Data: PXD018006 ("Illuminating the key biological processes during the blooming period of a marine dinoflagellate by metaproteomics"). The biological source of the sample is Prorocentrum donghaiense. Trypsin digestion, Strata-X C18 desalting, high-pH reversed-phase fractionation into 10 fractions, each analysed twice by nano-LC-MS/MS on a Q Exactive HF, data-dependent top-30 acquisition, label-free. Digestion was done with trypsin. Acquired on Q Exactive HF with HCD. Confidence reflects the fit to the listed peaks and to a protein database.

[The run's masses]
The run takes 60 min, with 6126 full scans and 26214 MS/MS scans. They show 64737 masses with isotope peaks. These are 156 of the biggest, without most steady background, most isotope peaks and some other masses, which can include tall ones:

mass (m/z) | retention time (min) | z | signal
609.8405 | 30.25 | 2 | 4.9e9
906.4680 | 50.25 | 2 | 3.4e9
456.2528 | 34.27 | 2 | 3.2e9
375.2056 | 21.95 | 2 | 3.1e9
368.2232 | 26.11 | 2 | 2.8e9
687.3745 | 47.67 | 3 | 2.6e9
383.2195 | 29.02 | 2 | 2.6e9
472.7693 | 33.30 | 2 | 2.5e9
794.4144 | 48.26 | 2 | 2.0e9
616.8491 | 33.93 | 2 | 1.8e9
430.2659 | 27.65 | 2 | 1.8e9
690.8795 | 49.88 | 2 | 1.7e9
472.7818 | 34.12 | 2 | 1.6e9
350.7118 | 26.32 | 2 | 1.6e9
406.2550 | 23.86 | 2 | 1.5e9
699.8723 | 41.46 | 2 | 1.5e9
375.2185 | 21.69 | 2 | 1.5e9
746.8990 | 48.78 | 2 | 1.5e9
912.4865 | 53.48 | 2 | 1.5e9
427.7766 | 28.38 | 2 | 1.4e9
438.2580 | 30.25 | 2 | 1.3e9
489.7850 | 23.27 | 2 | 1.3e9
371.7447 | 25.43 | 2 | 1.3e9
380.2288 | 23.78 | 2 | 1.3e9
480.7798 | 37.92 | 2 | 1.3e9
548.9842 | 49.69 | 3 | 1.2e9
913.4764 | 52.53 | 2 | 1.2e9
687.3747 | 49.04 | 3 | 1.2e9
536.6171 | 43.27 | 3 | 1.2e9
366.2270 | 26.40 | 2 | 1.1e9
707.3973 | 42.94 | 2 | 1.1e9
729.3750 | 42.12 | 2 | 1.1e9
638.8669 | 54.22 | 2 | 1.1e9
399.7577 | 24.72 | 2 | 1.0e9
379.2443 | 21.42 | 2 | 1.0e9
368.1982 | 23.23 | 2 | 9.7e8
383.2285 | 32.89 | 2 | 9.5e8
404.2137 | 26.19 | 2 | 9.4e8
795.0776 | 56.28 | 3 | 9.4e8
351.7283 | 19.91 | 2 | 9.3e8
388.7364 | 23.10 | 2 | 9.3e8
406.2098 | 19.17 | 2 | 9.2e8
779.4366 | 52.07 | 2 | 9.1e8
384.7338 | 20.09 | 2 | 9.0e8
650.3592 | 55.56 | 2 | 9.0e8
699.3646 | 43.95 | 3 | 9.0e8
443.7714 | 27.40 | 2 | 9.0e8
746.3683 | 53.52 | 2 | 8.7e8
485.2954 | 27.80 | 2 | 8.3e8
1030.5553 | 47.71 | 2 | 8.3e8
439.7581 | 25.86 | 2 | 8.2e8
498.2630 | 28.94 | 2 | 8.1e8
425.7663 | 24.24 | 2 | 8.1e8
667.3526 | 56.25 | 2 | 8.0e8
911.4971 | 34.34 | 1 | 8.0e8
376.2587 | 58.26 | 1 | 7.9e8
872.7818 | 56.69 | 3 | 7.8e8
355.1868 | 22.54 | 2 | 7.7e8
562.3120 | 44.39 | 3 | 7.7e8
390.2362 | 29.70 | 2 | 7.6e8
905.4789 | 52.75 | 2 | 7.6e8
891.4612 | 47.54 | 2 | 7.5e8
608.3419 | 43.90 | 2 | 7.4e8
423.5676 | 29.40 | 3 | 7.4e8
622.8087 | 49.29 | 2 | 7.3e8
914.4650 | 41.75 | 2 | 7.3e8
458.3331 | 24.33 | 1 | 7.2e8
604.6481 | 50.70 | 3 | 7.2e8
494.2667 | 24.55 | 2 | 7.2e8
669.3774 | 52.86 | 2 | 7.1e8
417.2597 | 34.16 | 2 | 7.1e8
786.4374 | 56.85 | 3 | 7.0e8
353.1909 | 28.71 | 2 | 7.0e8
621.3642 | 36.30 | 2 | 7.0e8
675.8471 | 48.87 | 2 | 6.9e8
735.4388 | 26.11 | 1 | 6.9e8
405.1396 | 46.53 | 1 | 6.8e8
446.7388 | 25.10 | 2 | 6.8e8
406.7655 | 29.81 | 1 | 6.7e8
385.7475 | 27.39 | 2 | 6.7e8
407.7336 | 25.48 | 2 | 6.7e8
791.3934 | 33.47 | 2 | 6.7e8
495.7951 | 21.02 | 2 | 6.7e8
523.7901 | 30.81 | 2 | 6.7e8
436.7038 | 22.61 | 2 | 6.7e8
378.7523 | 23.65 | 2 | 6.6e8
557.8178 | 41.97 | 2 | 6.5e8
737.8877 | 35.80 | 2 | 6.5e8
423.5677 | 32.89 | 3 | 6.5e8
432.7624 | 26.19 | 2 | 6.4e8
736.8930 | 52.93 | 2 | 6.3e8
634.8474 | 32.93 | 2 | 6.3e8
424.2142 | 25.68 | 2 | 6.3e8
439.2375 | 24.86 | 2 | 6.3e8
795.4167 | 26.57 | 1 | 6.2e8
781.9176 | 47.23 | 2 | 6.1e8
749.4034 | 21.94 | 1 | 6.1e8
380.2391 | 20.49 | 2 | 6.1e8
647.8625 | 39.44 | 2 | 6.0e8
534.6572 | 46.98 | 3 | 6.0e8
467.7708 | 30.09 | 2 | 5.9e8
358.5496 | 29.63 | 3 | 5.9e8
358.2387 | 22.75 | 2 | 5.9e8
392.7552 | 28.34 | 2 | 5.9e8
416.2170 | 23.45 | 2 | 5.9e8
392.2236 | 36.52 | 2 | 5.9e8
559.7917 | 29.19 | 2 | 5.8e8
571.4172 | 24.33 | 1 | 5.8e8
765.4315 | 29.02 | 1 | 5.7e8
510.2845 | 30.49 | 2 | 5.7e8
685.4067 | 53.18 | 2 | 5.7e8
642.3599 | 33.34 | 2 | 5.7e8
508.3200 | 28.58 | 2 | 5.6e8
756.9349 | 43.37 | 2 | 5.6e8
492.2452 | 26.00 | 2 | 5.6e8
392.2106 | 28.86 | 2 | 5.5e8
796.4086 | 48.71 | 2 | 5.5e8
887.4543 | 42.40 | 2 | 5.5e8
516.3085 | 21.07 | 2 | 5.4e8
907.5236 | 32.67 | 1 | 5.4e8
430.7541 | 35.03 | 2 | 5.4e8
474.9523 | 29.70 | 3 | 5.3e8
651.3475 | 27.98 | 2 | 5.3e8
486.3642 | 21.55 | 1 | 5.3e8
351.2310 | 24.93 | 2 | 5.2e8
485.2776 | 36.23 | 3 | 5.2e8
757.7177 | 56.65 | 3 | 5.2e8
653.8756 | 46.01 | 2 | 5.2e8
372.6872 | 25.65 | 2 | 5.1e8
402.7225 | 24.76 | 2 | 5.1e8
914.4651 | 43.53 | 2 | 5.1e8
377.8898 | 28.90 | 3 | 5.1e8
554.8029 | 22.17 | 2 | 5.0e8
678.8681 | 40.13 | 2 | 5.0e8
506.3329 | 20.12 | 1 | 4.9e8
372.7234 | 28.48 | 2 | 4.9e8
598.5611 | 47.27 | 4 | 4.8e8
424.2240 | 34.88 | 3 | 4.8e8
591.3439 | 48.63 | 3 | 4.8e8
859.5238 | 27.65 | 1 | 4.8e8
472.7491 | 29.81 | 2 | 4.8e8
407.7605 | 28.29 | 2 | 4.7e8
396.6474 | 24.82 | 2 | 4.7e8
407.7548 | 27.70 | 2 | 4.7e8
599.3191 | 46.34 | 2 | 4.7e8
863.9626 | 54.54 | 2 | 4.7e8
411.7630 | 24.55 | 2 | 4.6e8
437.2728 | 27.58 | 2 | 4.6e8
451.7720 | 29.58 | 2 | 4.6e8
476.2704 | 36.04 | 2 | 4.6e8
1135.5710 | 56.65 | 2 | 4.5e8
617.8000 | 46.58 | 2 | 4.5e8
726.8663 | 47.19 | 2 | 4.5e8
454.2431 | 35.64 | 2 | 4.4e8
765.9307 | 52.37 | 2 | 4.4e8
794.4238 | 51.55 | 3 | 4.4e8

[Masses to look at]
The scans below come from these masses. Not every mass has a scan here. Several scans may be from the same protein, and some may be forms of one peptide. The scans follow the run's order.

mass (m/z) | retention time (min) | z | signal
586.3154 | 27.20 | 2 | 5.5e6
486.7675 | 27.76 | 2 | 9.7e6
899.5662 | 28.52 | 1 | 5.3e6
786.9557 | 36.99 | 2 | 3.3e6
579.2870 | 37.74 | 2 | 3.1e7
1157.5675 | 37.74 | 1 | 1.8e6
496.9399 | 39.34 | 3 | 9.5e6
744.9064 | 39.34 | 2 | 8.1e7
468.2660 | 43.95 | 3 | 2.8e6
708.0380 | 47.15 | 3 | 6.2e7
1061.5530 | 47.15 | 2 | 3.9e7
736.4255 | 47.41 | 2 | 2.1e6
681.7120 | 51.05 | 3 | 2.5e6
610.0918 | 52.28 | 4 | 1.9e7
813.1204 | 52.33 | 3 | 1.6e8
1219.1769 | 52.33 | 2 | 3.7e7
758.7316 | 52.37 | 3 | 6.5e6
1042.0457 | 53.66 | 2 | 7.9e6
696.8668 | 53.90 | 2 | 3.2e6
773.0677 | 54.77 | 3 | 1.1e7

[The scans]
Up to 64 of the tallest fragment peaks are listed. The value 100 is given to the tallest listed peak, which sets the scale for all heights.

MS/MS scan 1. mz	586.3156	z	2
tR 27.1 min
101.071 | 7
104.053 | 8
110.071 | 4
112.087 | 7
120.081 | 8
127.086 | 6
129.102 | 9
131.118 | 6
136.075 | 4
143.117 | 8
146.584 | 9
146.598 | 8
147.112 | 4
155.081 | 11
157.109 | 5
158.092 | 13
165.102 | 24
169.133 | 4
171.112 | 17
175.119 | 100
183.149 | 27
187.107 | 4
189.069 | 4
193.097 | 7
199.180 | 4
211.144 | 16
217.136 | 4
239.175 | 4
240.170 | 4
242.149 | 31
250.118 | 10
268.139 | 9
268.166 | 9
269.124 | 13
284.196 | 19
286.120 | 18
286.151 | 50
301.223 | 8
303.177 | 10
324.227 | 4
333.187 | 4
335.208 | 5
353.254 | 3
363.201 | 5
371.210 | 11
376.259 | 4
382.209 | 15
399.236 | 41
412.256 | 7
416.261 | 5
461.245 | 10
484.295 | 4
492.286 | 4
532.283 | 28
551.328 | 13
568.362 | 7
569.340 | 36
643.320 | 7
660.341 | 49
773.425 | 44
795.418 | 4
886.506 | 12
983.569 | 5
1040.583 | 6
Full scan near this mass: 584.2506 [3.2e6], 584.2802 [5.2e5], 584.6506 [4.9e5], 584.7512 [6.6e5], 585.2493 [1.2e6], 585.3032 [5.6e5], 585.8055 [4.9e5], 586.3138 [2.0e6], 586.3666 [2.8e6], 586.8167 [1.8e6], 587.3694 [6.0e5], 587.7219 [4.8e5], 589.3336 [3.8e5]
Labelled peaks: 175.119 = y1 +R; 333.187 = y3 +AS; 461.245 = y4 +Q; 532.283 = y5 +A; 660.341 = y6 +Q; 773.425 = y7 +L; 886.506 = y8 +L; 983.569 = y9 +P; 492.286 = y9++; 1040.583 = y10 +G; 189.069 = b2 +MG; 286.120 = b3 +P; 157.109 = y1-H2O; 158.092 = y1-NH3; 643.320 = y6-NH3; 268.166 = internal-GPL; 324.227 = internal-PLL; 101.071 = Imm-Q; 104.053 = Imm-M; 112.087 = Imm-R-NH3
Suggested sequence: MGPLLQAQASR
Certainty: secure
Competing matches: none close
Protein: Protein of centriole 5 (PCOR1329_LOCUS76830, A0ABN9XI56, Prorocentrum cordatum)

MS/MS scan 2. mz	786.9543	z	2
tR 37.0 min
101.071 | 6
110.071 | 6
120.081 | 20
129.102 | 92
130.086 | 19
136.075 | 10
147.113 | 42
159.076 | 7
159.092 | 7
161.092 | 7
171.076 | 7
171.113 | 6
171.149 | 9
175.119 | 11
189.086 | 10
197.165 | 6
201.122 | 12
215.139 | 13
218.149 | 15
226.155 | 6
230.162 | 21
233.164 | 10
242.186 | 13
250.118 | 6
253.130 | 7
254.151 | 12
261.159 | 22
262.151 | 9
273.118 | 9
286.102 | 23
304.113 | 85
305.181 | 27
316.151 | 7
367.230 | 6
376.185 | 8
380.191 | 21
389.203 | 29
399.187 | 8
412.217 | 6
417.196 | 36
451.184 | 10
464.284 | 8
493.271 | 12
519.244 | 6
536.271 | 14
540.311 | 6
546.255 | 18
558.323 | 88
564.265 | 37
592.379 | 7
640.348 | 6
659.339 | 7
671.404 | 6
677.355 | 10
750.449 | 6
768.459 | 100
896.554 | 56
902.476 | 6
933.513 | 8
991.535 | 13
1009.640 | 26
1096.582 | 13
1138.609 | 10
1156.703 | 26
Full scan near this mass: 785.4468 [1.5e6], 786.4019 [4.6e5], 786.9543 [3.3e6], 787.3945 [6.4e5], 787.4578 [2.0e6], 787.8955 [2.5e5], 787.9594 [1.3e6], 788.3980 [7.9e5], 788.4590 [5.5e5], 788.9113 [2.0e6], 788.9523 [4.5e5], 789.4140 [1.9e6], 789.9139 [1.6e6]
Labelled peaks: 147.113 = y1 +K; 218.149 = y2 +A; 305.181 = y3 +S; 558.323 = y6 +PGV; 671.404 = y7 +L; 768.459 = y8 +P; 896.554 = y9 +K; 1009.640 = y10 +I; 1156.703 = y11 +F; 189.086 = b2 +TS; 304.113 = b3 +D; 417.196 = b4 +I; 564.265 = b5 +F; 677.355 = b6 +I; 129.102 = y1-H2O; 130.086 = y1-NH3; 201.122 = y2-NH3; 540.311 = y6-H2O; 750.449 = y8-H2O; 171.076 = b2-H2O; 286.102 = b3-H2O; 399.187 = b4-H2O; 546.255 = b5-H2O; 659.339 = b6-H2O; 161.092 = a2; 389.203 = a4; 536.271 = a5; 159.076 = internal-SA; 226.155 = internal-KP; 233.164 = internal-IF-CO; 242.186 = internal-IK; 254.151 = internal-PGV; 261.159 = internal-IF; 316.151 = internal-SDI; 367.230 = internal-LPGV; 376.185 = internal-DIF; 412.217 = internal-PGVSA; 464.284 = internal-PLPGV; 120.081 = Imm-F
Suggested sequence: TSDIFIKPLPGVSAK
Certainty: secure
Competing matches: none close
Protein: Peridinin-chlorophyll a-binding protein (PCP, A0A2U8YM09, Prorocentrum donghaiense)

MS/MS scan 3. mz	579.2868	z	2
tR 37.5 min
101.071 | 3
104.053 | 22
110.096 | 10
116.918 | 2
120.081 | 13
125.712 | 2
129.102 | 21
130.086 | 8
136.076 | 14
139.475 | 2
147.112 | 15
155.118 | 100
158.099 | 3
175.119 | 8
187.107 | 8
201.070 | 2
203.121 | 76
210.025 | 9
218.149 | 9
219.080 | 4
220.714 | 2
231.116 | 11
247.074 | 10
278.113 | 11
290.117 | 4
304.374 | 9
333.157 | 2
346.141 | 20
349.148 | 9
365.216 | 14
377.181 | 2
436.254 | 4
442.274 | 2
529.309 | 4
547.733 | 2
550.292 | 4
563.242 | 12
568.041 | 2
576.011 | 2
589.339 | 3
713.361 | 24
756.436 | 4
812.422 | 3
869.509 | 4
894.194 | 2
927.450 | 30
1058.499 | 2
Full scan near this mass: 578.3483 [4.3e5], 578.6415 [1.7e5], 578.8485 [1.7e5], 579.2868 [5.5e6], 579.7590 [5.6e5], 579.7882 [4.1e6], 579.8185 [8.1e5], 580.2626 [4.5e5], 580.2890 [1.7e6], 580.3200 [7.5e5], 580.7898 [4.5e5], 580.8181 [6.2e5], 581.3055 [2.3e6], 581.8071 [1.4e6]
Labelled peaks: 147.112 = y1 +K; 218.149 = y2 +A; 365.216 = y3 +F; 436.254 = y4 +A; 550.292 = y5 +N; 713.361 = y6 +Y; 812.422 = y7 +V; 927.450 = y8 +D; 1058.499 = y9 +M; 231.116 = b2 +VM; 346.141 = b3 +D; 129.102 = y1-H2O; 130.086 = y1-NH3; 203.121 = a2; 219.080 = internal-MD-CO; 247.074 = internal-MD; 278.113 = internal-YN; 333.157 = internal-NAF; 349.148 = internal-YNA; 377.181 = internal-VYN; 104.053 = Imm-M; 120.081 = Imm-F; 136.076 = Imm-Y
Suggested sequence: VMDVYNAFAK
Certainty: secure
Competing matches: none close
Protein: Peridinin-chlorophyll a-binding protein (PCP, A0A2U8YM09, Prorocentrum donghaiense)

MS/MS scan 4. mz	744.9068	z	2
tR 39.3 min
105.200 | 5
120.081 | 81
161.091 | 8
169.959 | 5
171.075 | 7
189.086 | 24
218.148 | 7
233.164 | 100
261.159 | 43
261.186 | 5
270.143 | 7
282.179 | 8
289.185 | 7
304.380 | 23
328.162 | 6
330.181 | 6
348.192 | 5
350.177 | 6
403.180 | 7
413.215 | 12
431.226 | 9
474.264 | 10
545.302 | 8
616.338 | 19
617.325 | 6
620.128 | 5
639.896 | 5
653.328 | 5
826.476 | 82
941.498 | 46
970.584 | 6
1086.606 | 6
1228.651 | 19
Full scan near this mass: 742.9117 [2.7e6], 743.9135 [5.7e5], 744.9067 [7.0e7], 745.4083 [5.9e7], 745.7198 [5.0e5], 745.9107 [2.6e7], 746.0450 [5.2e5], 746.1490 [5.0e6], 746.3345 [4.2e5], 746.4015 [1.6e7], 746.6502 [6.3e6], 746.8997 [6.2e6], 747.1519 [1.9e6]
Labelled peaks: 218.148 = y2 +AK; 289.185 = y3 +A; 474.264 = y5 +NA; 545.302 = y6 +A; 616.338 = y7 +A; 826.476 = y9 +PL; 941.498 = y10 +D; 1228.651 = y13 +STV; 261.159 = b2 +LF; 348.192 = b3 +S; 330.181 = b3-H2O; 431.226 = b4-H2O; 233.164 = a2; 161.091 = internal-ST-CO; 171.075 = internal-ST-H2O; 189.086 = internal-ST; 282.179 = internal-PLA; 328.162 = internal-AANA; 403.180 = internal-STVD; 120.081 = Imm-F
Suggested sequence: LFSTVDPLAANAAAK
Certainty: secure
Competing matches: none close
Protein: Peridinin-chlorophyll a-binding protein (PCP, A0A2U8YM09, Prorocentrum donghaiense)

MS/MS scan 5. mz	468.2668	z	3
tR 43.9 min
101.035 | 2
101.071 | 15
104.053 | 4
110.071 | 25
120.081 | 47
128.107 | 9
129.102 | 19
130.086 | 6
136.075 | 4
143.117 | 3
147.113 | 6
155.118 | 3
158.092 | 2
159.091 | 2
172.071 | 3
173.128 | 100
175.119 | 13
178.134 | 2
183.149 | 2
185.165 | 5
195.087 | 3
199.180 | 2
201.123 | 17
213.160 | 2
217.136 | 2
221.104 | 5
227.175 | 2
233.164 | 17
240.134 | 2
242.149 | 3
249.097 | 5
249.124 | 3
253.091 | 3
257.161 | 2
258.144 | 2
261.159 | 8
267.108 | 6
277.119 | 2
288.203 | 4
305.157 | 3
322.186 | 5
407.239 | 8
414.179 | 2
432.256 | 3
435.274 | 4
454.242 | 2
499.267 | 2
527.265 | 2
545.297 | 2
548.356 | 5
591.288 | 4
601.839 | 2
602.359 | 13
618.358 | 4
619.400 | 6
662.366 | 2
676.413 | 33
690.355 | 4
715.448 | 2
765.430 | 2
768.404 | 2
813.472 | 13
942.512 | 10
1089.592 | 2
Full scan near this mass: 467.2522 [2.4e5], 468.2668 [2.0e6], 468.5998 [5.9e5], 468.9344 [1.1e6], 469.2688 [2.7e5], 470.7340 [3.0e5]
Labelled peaks: 175.119 = y1 +R; 322.186 = y2 +F; 435.274 = y3 +I; 548.356 = y4 +L; 676.413 = y6 +GA; 813.472 = y7 +H; 407.239 = y7++; 942.512 = y8 +E; 1089.592 = y9 +F; 545.297 = y9++; 158.092 = y1-NH3; 305.157 = y2-NH3; 602.359 = y5-NH3; 242.149 = internal-GAL; 414.179 = internal-FEH; 110.071 = Imm-H; 120.081 = Imm-F
Suggested sequence: TIVFEHGALIFR
Certainty: favoured
Competing matches: TVIFEHGALIFR (outside chance)
The order of two neighbouring residues is in doubt.
Protein: Uncharacterized protein (PCOR1329_LOCUS83732, A0ABN9YDD8, Prorocentrum cordatum), if the peptide is right

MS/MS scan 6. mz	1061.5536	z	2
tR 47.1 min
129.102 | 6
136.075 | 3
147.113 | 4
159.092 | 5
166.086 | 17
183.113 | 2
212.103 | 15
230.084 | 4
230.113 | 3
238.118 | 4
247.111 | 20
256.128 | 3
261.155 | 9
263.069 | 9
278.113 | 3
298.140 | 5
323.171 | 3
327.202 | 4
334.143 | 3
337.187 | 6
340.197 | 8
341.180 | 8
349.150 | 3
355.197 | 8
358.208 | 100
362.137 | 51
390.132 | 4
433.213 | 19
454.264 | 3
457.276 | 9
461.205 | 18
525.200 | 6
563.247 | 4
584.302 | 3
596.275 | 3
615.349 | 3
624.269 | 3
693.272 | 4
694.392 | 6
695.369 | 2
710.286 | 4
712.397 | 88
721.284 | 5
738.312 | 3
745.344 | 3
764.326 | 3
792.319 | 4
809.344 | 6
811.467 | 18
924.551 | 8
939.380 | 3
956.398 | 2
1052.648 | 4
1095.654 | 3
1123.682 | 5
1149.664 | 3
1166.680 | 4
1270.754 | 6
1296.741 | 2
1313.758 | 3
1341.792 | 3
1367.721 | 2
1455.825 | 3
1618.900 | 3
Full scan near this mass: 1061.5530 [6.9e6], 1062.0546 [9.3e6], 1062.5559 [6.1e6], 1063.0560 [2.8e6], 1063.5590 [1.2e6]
Labelled peaks: 147.113 = y1 +K; 261.155 = y2 +N; 358.208 = y3 +P; 457.276 = y4 +V; 615.349 = y6 +GT; 712.397 = y7 +P; 811.467 = y8 +V; 924.551 = y9 +I; 1095.654 = y10 +K(+43.01); 1166.680 = y11 +A; 1313.758 = y12 +F; 247.111 = b2 +VM(+15.99); 362.137 = b3 +D; 461.205 = b4 +V; 624.269 = b5 +Y; 738.312 = b6 +N; 809.344 = b7 +A; 129.102 = y1-H2O; 340.197 = y3-H2O; 341.180 = y3-NH3; 694.392 = y7-H2O; 695.369 = y7-NH3; 454.264 = y9-NH3++; 1149.664 = y11-NH3; 1296.741 = y12-NH3; 183.113 = b2-CH4SO; 298.140 = b3-CH4SO; 721.284 = b6-NH3; 792.319 = b7-NH3; 334.143 = a3; 433.213 = a4; 596.275 = a5; 212.103 = internal-PN; 238.118 = internal-PGT-H2O; 256.128 = internal-PGT; 263.069 = internal-M(+15.99)D; 278.113 = internal-YN; 349.150 = internal-YNA; 355.197 = internal-VPGT; 525.200 = internal-M(+15.99)DVY; 136.075 = Imm-Y
Suggested sequence: VM(+15.99)DVYNAFAK(+43.01)IVPGTVPNK
Certainty: probable
Competing matches: none close
Protein: Peridinin-chlorophyll a-binding protein (PCP, A0A2U8YM09, Prorocentrum donghaiense)

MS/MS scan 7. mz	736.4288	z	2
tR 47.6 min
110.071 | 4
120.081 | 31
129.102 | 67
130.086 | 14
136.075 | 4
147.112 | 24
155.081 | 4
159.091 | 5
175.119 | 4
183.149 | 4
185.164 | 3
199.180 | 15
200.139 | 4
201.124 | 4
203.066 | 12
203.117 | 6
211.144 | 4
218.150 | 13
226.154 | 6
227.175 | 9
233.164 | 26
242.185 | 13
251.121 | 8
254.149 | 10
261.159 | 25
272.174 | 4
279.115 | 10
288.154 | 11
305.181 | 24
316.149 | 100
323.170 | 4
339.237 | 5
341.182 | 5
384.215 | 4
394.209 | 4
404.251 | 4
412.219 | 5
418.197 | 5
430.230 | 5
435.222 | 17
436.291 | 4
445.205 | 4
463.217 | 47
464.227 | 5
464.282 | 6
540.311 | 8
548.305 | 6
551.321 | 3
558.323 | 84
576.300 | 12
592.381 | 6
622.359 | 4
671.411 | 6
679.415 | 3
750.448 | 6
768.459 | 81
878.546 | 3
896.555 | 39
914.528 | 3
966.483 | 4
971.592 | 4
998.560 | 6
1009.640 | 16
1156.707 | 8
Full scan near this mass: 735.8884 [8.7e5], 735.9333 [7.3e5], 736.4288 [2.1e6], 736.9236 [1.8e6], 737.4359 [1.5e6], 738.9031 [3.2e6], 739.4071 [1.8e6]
Against scan 2, the neutral mass is about 101.05 Da lighter. Shared peaks include that scan's y2, y3, y6, y7, y8, y9, y10 and y11. Shifted by that mass: that scan's b3 to 203.066 (b2 here), b4 to 316.149 (b3 here), b5 to 463.217 (b4 here), b6 to 576.300 (b5 here).
Labelled peaks: 147.112 = y1 +K; 218.150 = y2 +A; 305.181 = y3 +S; 404.251 = y4 +V; 558.323 = y6 +PG; 671.411 = y7 +L; 768.459 = y8 +P; 896.555 = y9 +K; 1009.640 = y10 +I; 1156.707 = y11 +F; 203.066 = b2 +SD; 316.149 = b3 +I; 463.217 = b4 +F; 576.300 = b5 +I; 914.528 = b8 +KPL; 129.102 = y1-H2O; 130.086 = y1-NH3; 200.139 = y2-H2O; 201.124 = y2-NH3; 540.311 = y6-H2O; 750.448 = y8-H2O; 878.546 = y9-H2O; 445.205 = b4-H2O; 288.154 = a3; 435.222 = a4; 548.305 = a5; 155.081 = internal-PG; 183.149 = internal-PL-CO; 211.144 = internal-PL; 226.154 = internal-KP; 233.164 = internal-IF-CO; 242.185 = internal-IK; 254.149 = internal-PGV; 261.159 = internal-IF; 339.237 = internal-IKP; 341.182 = internal-PGVS; 412.219 = internal-PGVSA; 436.291 = internal-KPLP; 551.321 = internal-PLPGVS; 120.081 = Imm-F
Suggested sequence: SDIFIKPLPGVSAK
Certainty: secure
Competing matches: none close
Protein: Peridinin-chlorophyll a-binding protein (PCP, A0A2U8YM09, Prorocentrum donghaiense)

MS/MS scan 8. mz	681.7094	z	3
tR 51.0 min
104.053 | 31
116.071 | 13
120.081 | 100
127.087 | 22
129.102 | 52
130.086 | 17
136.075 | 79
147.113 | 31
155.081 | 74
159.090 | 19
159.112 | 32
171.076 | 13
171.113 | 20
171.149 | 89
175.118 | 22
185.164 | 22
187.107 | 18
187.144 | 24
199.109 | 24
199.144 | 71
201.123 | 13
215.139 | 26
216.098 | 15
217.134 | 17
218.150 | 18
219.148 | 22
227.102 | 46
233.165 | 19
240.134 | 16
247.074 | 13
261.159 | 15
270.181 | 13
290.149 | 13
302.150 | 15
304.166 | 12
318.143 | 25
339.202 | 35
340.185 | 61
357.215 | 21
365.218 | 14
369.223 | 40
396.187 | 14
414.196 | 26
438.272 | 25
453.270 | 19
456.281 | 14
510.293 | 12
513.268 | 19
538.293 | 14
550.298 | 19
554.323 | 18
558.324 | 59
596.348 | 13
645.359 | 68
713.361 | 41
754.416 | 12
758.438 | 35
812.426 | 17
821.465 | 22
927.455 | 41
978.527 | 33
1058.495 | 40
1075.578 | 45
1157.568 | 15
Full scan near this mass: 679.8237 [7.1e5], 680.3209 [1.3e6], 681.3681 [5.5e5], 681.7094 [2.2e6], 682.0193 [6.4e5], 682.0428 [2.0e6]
Labelled peaks: 147.113 = y1 +K; 218.150 = y2 +A; 365.218 = y3 +F; 550.298 = y5 +NA; 713.361 = y6 +Y; 812.426 = y7 +V; 927.455 = y8 +D; 1058.495 = y9 +M; 1157.568 = y10 +V; 129.102 = y1-H2O; 130.086 = y1-NH3; 201.123 = y2-NH3; 185.164 = a2; 290.149 = internal-AFA; 104.053 = Imm-M; 120.081 = Imm-F; 136.075 = Imm-Y
Suggested sequence: VIASVPTSKVMDVYNAFAK selected as M+3
Certainty: probable
Competing matches: none close
Protein: Peridinin-chlorophyll a-binding protein (PCP, A0A2U8YM09, Prorocentrum donghaiense)

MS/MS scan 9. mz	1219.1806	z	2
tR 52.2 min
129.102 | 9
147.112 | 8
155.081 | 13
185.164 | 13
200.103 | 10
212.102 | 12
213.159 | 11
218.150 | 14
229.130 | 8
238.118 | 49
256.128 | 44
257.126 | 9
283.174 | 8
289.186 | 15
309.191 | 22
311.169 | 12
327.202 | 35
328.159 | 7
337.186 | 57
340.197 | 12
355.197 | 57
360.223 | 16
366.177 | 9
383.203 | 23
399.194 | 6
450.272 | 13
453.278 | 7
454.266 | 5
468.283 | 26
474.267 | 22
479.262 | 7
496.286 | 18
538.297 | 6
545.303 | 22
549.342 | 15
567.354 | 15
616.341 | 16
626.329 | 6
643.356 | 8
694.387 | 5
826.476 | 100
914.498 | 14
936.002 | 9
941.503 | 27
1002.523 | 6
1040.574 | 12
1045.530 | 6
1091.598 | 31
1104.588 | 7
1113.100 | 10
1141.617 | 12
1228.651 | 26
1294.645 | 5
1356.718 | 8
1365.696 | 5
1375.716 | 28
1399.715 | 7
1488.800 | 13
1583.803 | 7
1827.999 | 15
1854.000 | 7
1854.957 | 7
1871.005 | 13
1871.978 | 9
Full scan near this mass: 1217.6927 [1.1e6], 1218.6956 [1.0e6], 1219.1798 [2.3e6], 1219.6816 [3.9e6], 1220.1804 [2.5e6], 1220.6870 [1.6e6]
Compared with scan 4, this peptide measures about 948.55 Da heavier. Shared peaks include that scan's y2, y3, y5, y6, y7, y9, y10 and y13.
Labelled peaks: 147.112 = y1 +K; 218.150 = y2 +A; 289.186 = y3 +A; 360.223 = y4 +A; 474.267 = y5 +N; 545.303 = y6 +A; 616.341 = y7 +A; 826.476 = y9 +PL; 941.503 = y10 +D; 1040.574 = y11 +V; 1141.617 = y12 +T; 1228.651 = y13 +S; 1375.716 = y14 +F; 1488.800 = y15 +L; 1871.005 = y18 +PNK(+43.01); 936.002 = y18++; 1113.100 = y22++; 213.159 = b2 +IV; 468.283 = b5 +PGT; 567.354 = b6 +V; 129.102 = y1-H2O; 1104.588 = y22-NH3++; 450.272 = b5-H2O; 549.342 = b6-H2O; 185.164 = a2; 155.081 = internal-PG; 212.102 = internal-PN; 238.118 = internal-PGT-H2O; 256.128 = internal-PGT; 257.126 = internal-AAN; 311.169 = internal-VPN; 328.159 = internal-AANA; 355.197 = internal-VPGT; 383.203 = internal-PNK(+43.01); 496.286 = internal-PNK(+43.01)L; 538.297 = internal-PLAANA; 643.356 = internal-PNK(+43.01)LF
Suggested sequence: IVPGTVPNK(+43.01)LFSTVDPLAANAAAK
Certainty: probable
Competing matches: none close
Protein: Peridinin-chlorophyll a-binding protein (PCP, A0A2U8YM09, Prorocentrum donghaiense)

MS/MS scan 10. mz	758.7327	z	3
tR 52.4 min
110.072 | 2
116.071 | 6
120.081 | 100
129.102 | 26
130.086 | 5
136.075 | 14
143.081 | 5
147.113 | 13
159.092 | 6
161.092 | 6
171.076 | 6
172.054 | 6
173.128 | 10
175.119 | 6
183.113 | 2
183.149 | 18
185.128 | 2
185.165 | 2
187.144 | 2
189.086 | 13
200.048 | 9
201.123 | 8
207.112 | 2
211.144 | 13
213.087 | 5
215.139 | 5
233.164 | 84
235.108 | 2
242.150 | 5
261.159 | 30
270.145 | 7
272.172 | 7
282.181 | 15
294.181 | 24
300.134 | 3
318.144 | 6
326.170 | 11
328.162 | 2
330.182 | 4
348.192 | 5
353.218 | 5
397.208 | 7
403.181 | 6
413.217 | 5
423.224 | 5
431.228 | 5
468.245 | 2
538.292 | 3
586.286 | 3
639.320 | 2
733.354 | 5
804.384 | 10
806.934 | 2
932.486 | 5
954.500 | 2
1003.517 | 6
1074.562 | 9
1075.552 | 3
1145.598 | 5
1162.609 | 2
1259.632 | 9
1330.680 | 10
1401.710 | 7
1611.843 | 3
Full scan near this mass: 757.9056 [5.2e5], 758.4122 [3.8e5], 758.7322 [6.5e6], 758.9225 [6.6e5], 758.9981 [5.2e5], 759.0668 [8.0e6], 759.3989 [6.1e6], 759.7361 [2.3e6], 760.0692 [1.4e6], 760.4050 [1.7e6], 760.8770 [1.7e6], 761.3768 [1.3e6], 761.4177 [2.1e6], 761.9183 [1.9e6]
Compared with scan 4, the neutral mass is about 785.38 Da heavier. The peaks in common include that scan's b2 and b3. Moved by the same mass: that scan's y2 to 1003.517 (y8 here), y3 to 1074.562 (y9 here), y5 to 1259.632 (y11 here), y6 to 1330.680 (y12 here), y7 to 1401.710 (y13 here).
Labelled peaks: 147.113 = y1 +K; 294.181 = y2 +F; 423.224 = y3 +E; 586.286 = y4 +Y; 733.354 = y5 +F; 804.384 = y6 +A; 932.486 = y7 +K; 1003.517 = y8 +A; 1074.562 = y9 +A; 1145.598 = y10 +A; 1259.632 = y11 +N; 1330.680 = y12 +A; 1401.710 = y13 +A; 1611.843 = y15 +PL; 261.159 = b2 +LF; 348.192 = b3 +S; 129.102 = y1-H2O; 130.086 = y1-NH3; 330.182 = b3-H2O; 431.228 = b4-H2O; 233.164 = a2; 143.081 = internal-AA; 161.092 = internal-ST-CO; 171.076 = internal-ST-H2O; 173.128 = internal-TV-CO; 183.113 = internal-TV-H2O; 183.149 = internal-PL-CO; 185.128 = internal-LA; 189.086 = internal-ST; 201.123 = internal-TV; 207.112 = internal-FS-CO; 211.144 = internal-PL; 213.087 = internal-DP; 235.108 = internal-FS; 282.181 = internal-PLA; 326.170 = internal-DPL; 328.162 = internal-AANA; 353.218 = internal-PLAA; 397.208 = internal-DPLA; 403.181 = internal-STVD; 120.081 = Imm-F; 136.075 = Imm-Y
Suggested sequence: LFSTVDPLAANAAAKAFYEFK
Certainty: secure
Competing matches: none close
Protein: Peridinin-chlorophyll a-binding protein (PCP, A0A2U8YM09, Prorocentrum donghaiense)

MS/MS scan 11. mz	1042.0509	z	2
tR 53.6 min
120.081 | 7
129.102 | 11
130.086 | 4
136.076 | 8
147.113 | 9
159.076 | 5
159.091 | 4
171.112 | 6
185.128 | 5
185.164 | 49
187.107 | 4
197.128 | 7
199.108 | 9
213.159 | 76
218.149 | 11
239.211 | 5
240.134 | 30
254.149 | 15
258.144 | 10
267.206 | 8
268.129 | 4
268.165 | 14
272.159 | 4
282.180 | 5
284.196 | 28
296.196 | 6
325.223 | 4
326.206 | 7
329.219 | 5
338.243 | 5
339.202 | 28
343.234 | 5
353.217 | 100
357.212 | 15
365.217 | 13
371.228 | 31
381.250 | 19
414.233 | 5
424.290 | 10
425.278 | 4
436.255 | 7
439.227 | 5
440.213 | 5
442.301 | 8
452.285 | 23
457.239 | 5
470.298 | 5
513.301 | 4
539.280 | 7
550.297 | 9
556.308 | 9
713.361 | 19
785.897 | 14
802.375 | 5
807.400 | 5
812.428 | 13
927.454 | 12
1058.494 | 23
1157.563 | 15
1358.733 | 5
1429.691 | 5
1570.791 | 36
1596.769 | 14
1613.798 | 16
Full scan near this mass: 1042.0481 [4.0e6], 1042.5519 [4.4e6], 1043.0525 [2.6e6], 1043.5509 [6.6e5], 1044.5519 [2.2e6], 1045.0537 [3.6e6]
Against scan 3, this peptide measures about 925.53 Da heavier. The peaks in common include scan 3's y2, y3, y4, y5, y6, y7, y8 and y9.
Labelled peaks: 147.113 = y1 +K; 218.149 = y2 +A; 365.217 = y3 +F; 436.255 = y4 +A; 550.297 = y5 +N; 713.361 = y6 +Y; 812.428 = y7 +V; 927.454 = y8 +D; 1058.494 = y9 +M; 1157.563 = y10 +V; 1613.798 = y14; 807.400 = y14++; 213.159 = b2 +VI; 284.196 = b3 +A; 371.228 = b4 +S; 470.298 = b5 +V; 513.301 = b10++; 129.102 = y1-H2O; 130.086 = y1-NH3; 1596.769 = y14-NH3; 353.217 = b4-H2O; 452.285 = b5-H2O; 185.164 = a2; 343.234 = a4; 442.301 = a5; 159.076 = internal-AS; 171.112 = internal-PT-CO; 185.128 = internal-IA; 187.107 = internal-SV; 197.128 = internal-VP; 199.108 = internal-PT; 240.134 = internal-ASV-H2O; 254.149 = internal-IAS-H2O; 258.144 = internal-ASV; 272.159 = internal-IAS; 457.239 = internal-PTSK(+43.01); 556.308 = internal-PTSK(+43.01)V; 120.081 = Imm-F; 136.076 = Imm-Y
Suggested sequence: VIASVPTSK(+43.01)VMDVYNAFAK
Certainty: probable
Competing matches: none close
Protein: Peridinin-chlorophyll a-binding protein (PCP, A0A2U8YM09, Prorocentrum donghaiense)

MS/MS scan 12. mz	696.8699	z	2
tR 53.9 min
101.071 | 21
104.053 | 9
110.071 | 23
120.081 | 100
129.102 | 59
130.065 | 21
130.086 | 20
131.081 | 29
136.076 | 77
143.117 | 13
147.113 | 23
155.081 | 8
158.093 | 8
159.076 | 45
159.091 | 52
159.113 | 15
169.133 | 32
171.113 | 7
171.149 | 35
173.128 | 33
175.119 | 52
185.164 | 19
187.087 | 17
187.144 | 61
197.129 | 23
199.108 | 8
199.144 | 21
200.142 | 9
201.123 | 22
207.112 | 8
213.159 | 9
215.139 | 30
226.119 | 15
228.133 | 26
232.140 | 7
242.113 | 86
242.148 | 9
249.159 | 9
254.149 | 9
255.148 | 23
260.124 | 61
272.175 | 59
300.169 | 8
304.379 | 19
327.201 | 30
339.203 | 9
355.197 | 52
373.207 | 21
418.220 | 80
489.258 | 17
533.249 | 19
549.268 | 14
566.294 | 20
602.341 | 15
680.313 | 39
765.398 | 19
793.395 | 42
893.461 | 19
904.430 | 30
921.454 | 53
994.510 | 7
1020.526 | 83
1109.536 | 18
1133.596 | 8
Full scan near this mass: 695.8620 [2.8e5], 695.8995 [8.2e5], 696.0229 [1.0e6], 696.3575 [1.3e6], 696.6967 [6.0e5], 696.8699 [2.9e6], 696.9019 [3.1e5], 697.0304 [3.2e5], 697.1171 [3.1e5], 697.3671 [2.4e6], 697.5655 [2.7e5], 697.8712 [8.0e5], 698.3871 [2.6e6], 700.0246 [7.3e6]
Labelled peaks: 175.119 = y1 +R; 232.140 = y2 +G; 418.220 = y3 +W; 533.249 = y4 +D; 680.313 = y5 +F; 793.395 = y6 +L; 921.454 = y7 +Q; 1020.526 = y8 +V; 1133.596 = y9 +I; 159.076 = b2 +SA; 260.124 = b3 +T; 373.207 = b4 +I; 158.093 = y1-NH3; 904.430 = y7-NH3; 242.113 = b3-H2O; 355.197 = b4-H2O; 131.081 = a2; 185.164 = internal-IV-CO; 187.144 = internal-TI-CO; 197.129 = internal-TI-H2O; 213.159 = internal-IV; 215.139 = internal-TI; 228.133 = internal-VQ; 242.148 = internal-QL; 101.071 = Imm-Q; 120.081 = Imm-F; 159.091 = Imm-W
Suggested sequence: SATIVQLFDWGR
Certainty: secure
Competing matches: none close
Protein: C2 domain-containing protein (PCOR1329_LOCUS42486, A0ABN9TUJ4, Prorocentrum cordatum)

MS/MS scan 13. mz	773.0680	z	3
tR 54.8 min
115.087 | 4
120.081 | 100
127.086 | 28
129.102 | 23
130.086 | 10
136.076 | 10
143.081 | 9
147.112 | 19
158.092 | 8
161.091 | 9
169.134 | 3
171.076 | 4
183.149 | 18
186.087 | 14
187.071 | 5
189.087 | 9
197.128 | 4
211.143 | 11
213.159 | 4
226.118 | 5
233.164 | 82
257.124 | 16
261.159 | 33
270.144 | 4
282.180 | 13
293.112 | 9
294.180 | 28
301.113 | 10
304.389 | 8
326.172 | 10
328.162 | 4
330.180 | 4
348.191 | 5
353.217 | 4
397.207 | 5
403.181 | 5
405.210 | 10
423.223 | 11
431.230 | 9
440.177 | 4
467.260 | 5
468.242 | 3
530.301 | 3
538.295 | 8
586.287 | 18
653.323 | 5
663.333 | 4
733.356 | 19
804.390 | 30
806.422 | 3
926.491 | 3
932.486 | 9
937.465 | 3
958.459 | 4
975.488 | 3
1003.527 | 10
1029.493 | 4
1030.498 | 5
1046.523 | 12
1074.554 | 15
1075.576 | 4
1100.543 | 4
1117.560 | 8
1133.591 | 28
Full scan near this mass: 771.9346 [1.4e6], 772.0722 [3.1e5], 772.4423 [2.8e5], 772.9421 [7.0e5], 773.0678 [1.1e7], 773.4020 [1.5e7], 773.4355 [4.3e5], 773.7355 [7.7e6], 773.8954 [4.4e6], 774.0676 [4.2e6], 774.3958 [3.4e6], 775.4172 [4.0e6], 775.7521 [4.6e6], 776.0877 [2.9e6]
Compared with scan 10, the neutral mass is about 43.01 Da heavier. The peaks in common include scan 10's b2, b3, y1, y2, y3, y4, y5 and y6. Shifted by that mass: that scan's y7 to 975.488, y8 to 1046.523, y9 to 1117.560.
Labelled peaks: 147.112 = y1 +K; 294.180 = y2 +F; 423.223 = y3 +E; 586.287 = y4 +Y; 733.356 = y5 +F; 804.390 = y6 +A; 975.488 = y7 +K(+43.01); 1046.523 = y8 +A; 1117.560 = y9 +A; 261.159 = b2 +LF; 348.191 = b3 +S; 663.333 = b6 +TVD; 129.102 = y1-H2O; 130.086 = y1-NH3; 405.210 = y3-H2O; 958.459 = y7-NH3; 1029.493 = y8-NH3; 1100.543 = y9-NH3; 330.180 = b3-H2O; 431.230 = b4-H2O; 530.301 = b5-H2O; 926.491 = b9-H2O; 233.164 = a2; 115.087 = internal-AA-CO; 143.081 = internal-AA; 158.092 = internal-AN-CO; 161.091 = internal-ST-CO; 171.076 = internal-ST-H2O; 183.149 = internal-PL-CO; 186.087 = internal-AN; 189.087 = internal-ST; 211.143 = internal-PL; 257.124 = internal-AAN; 282.180 = internal-PLA; 293.112 = internal-YE; 326.172 = internal-DPL; 328.162 = internal-AANA; 353.217 = internal-PLAA; 397.207 = internal-DPLA; 403.181 = internal-STVD; 440.177 = internal-FYE; 467.260 = internal-PLAAN; 538.295 = internal-PLAANA; 120.081 = Imm-F; 136.076 = Imm-Y; 1030.498 = y8-NH3 13C
Suggested sequence: LFSTVDPLAANAAAK(+43.01)AFYEFK
Certainty: probable
Competing matches: none close
Protein: Peridinin-chlorophyll a-binding protein (PCP, A0A2U8YM09, Prorocentrum donghaiense)

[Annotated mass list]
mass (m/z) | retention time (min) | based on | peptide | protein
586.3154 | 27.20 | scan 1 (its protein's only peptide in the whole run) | MGPLLQAQASR | Protein of centriole 5 (A0ABN9XI56) (rests on one peptide)
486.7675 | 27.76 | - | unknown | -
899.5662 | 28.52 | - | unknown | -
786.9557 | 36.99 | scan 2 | TSDIFIKPLPGVSAK | PCP
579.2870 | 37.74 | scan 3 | VMDVYNAFAK | PCP
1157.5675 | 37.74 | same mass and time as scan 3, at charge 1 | VMDVYNAFAK | PCP
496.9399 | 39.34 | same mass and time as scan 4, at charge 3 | LFSTVDPLAANAAAK | PCP
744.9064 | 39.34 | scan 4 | LFSTVDPLAANAAAK | PCP
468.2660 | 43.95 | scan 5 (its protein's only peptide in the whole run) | TIVFEHGALIFR (uncertain) | Uncharacterized protein (A0ABN9YDD8), if the peptide is right (rests on one peptide)
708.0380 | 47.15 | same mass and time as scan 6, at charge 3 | VM(+15.99)DVYNAFAK(+43.01)IVPGTVPNK | PCP
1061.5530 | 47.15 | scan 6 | VM(+15.99)DVYNAFAK(+43.01)IVPGTVPNK | PCP
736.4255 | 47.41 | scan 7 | SDIFIKPLPGVSAK | PCP
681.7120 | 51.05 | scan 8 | VIASVPTSKVMDVYNAFAK selected as M+3 | PCP
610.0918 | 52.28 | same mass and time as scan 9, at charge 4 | IVPGTVPNK(+43.01)LFSTVDPLAANAAAK | PCP
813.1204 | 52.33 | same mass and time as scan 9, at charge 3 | IVPGTVPNK(+43.01)LFSTVDPLAANAAAK | PCP
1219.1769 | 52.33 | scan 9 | IVPGTVPNK(+43.01)LFSTVDPLAANAAAK | PCP
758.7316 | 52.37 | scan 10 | LFSTVDPLAANAAAKAFYEFK | PCP
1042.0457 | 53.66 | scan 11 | VIASVPTSK(+43.01)VMDVYNAFAK | PCP
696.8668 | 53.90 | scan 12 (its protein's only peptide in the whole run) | SATIVQLFDWGR | C2 domain-containing protein (A0ABN9TUJ4) (rests on one peptide)
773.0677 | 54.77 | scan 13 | LFSTVDPLAANAAAK(+43.01)AFYEFK | PCP

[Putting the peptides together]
- Scans 2, 3, 4, 6, 7, 8, 9, 10, 11 and 13: 8 peptides of Peridinin-chlorophyll a-binding protein (PCP, A0A2U8YM09, Prorocentrum donghaiense). These scans cover residues 240-254 and 310-358 of its 365 residues.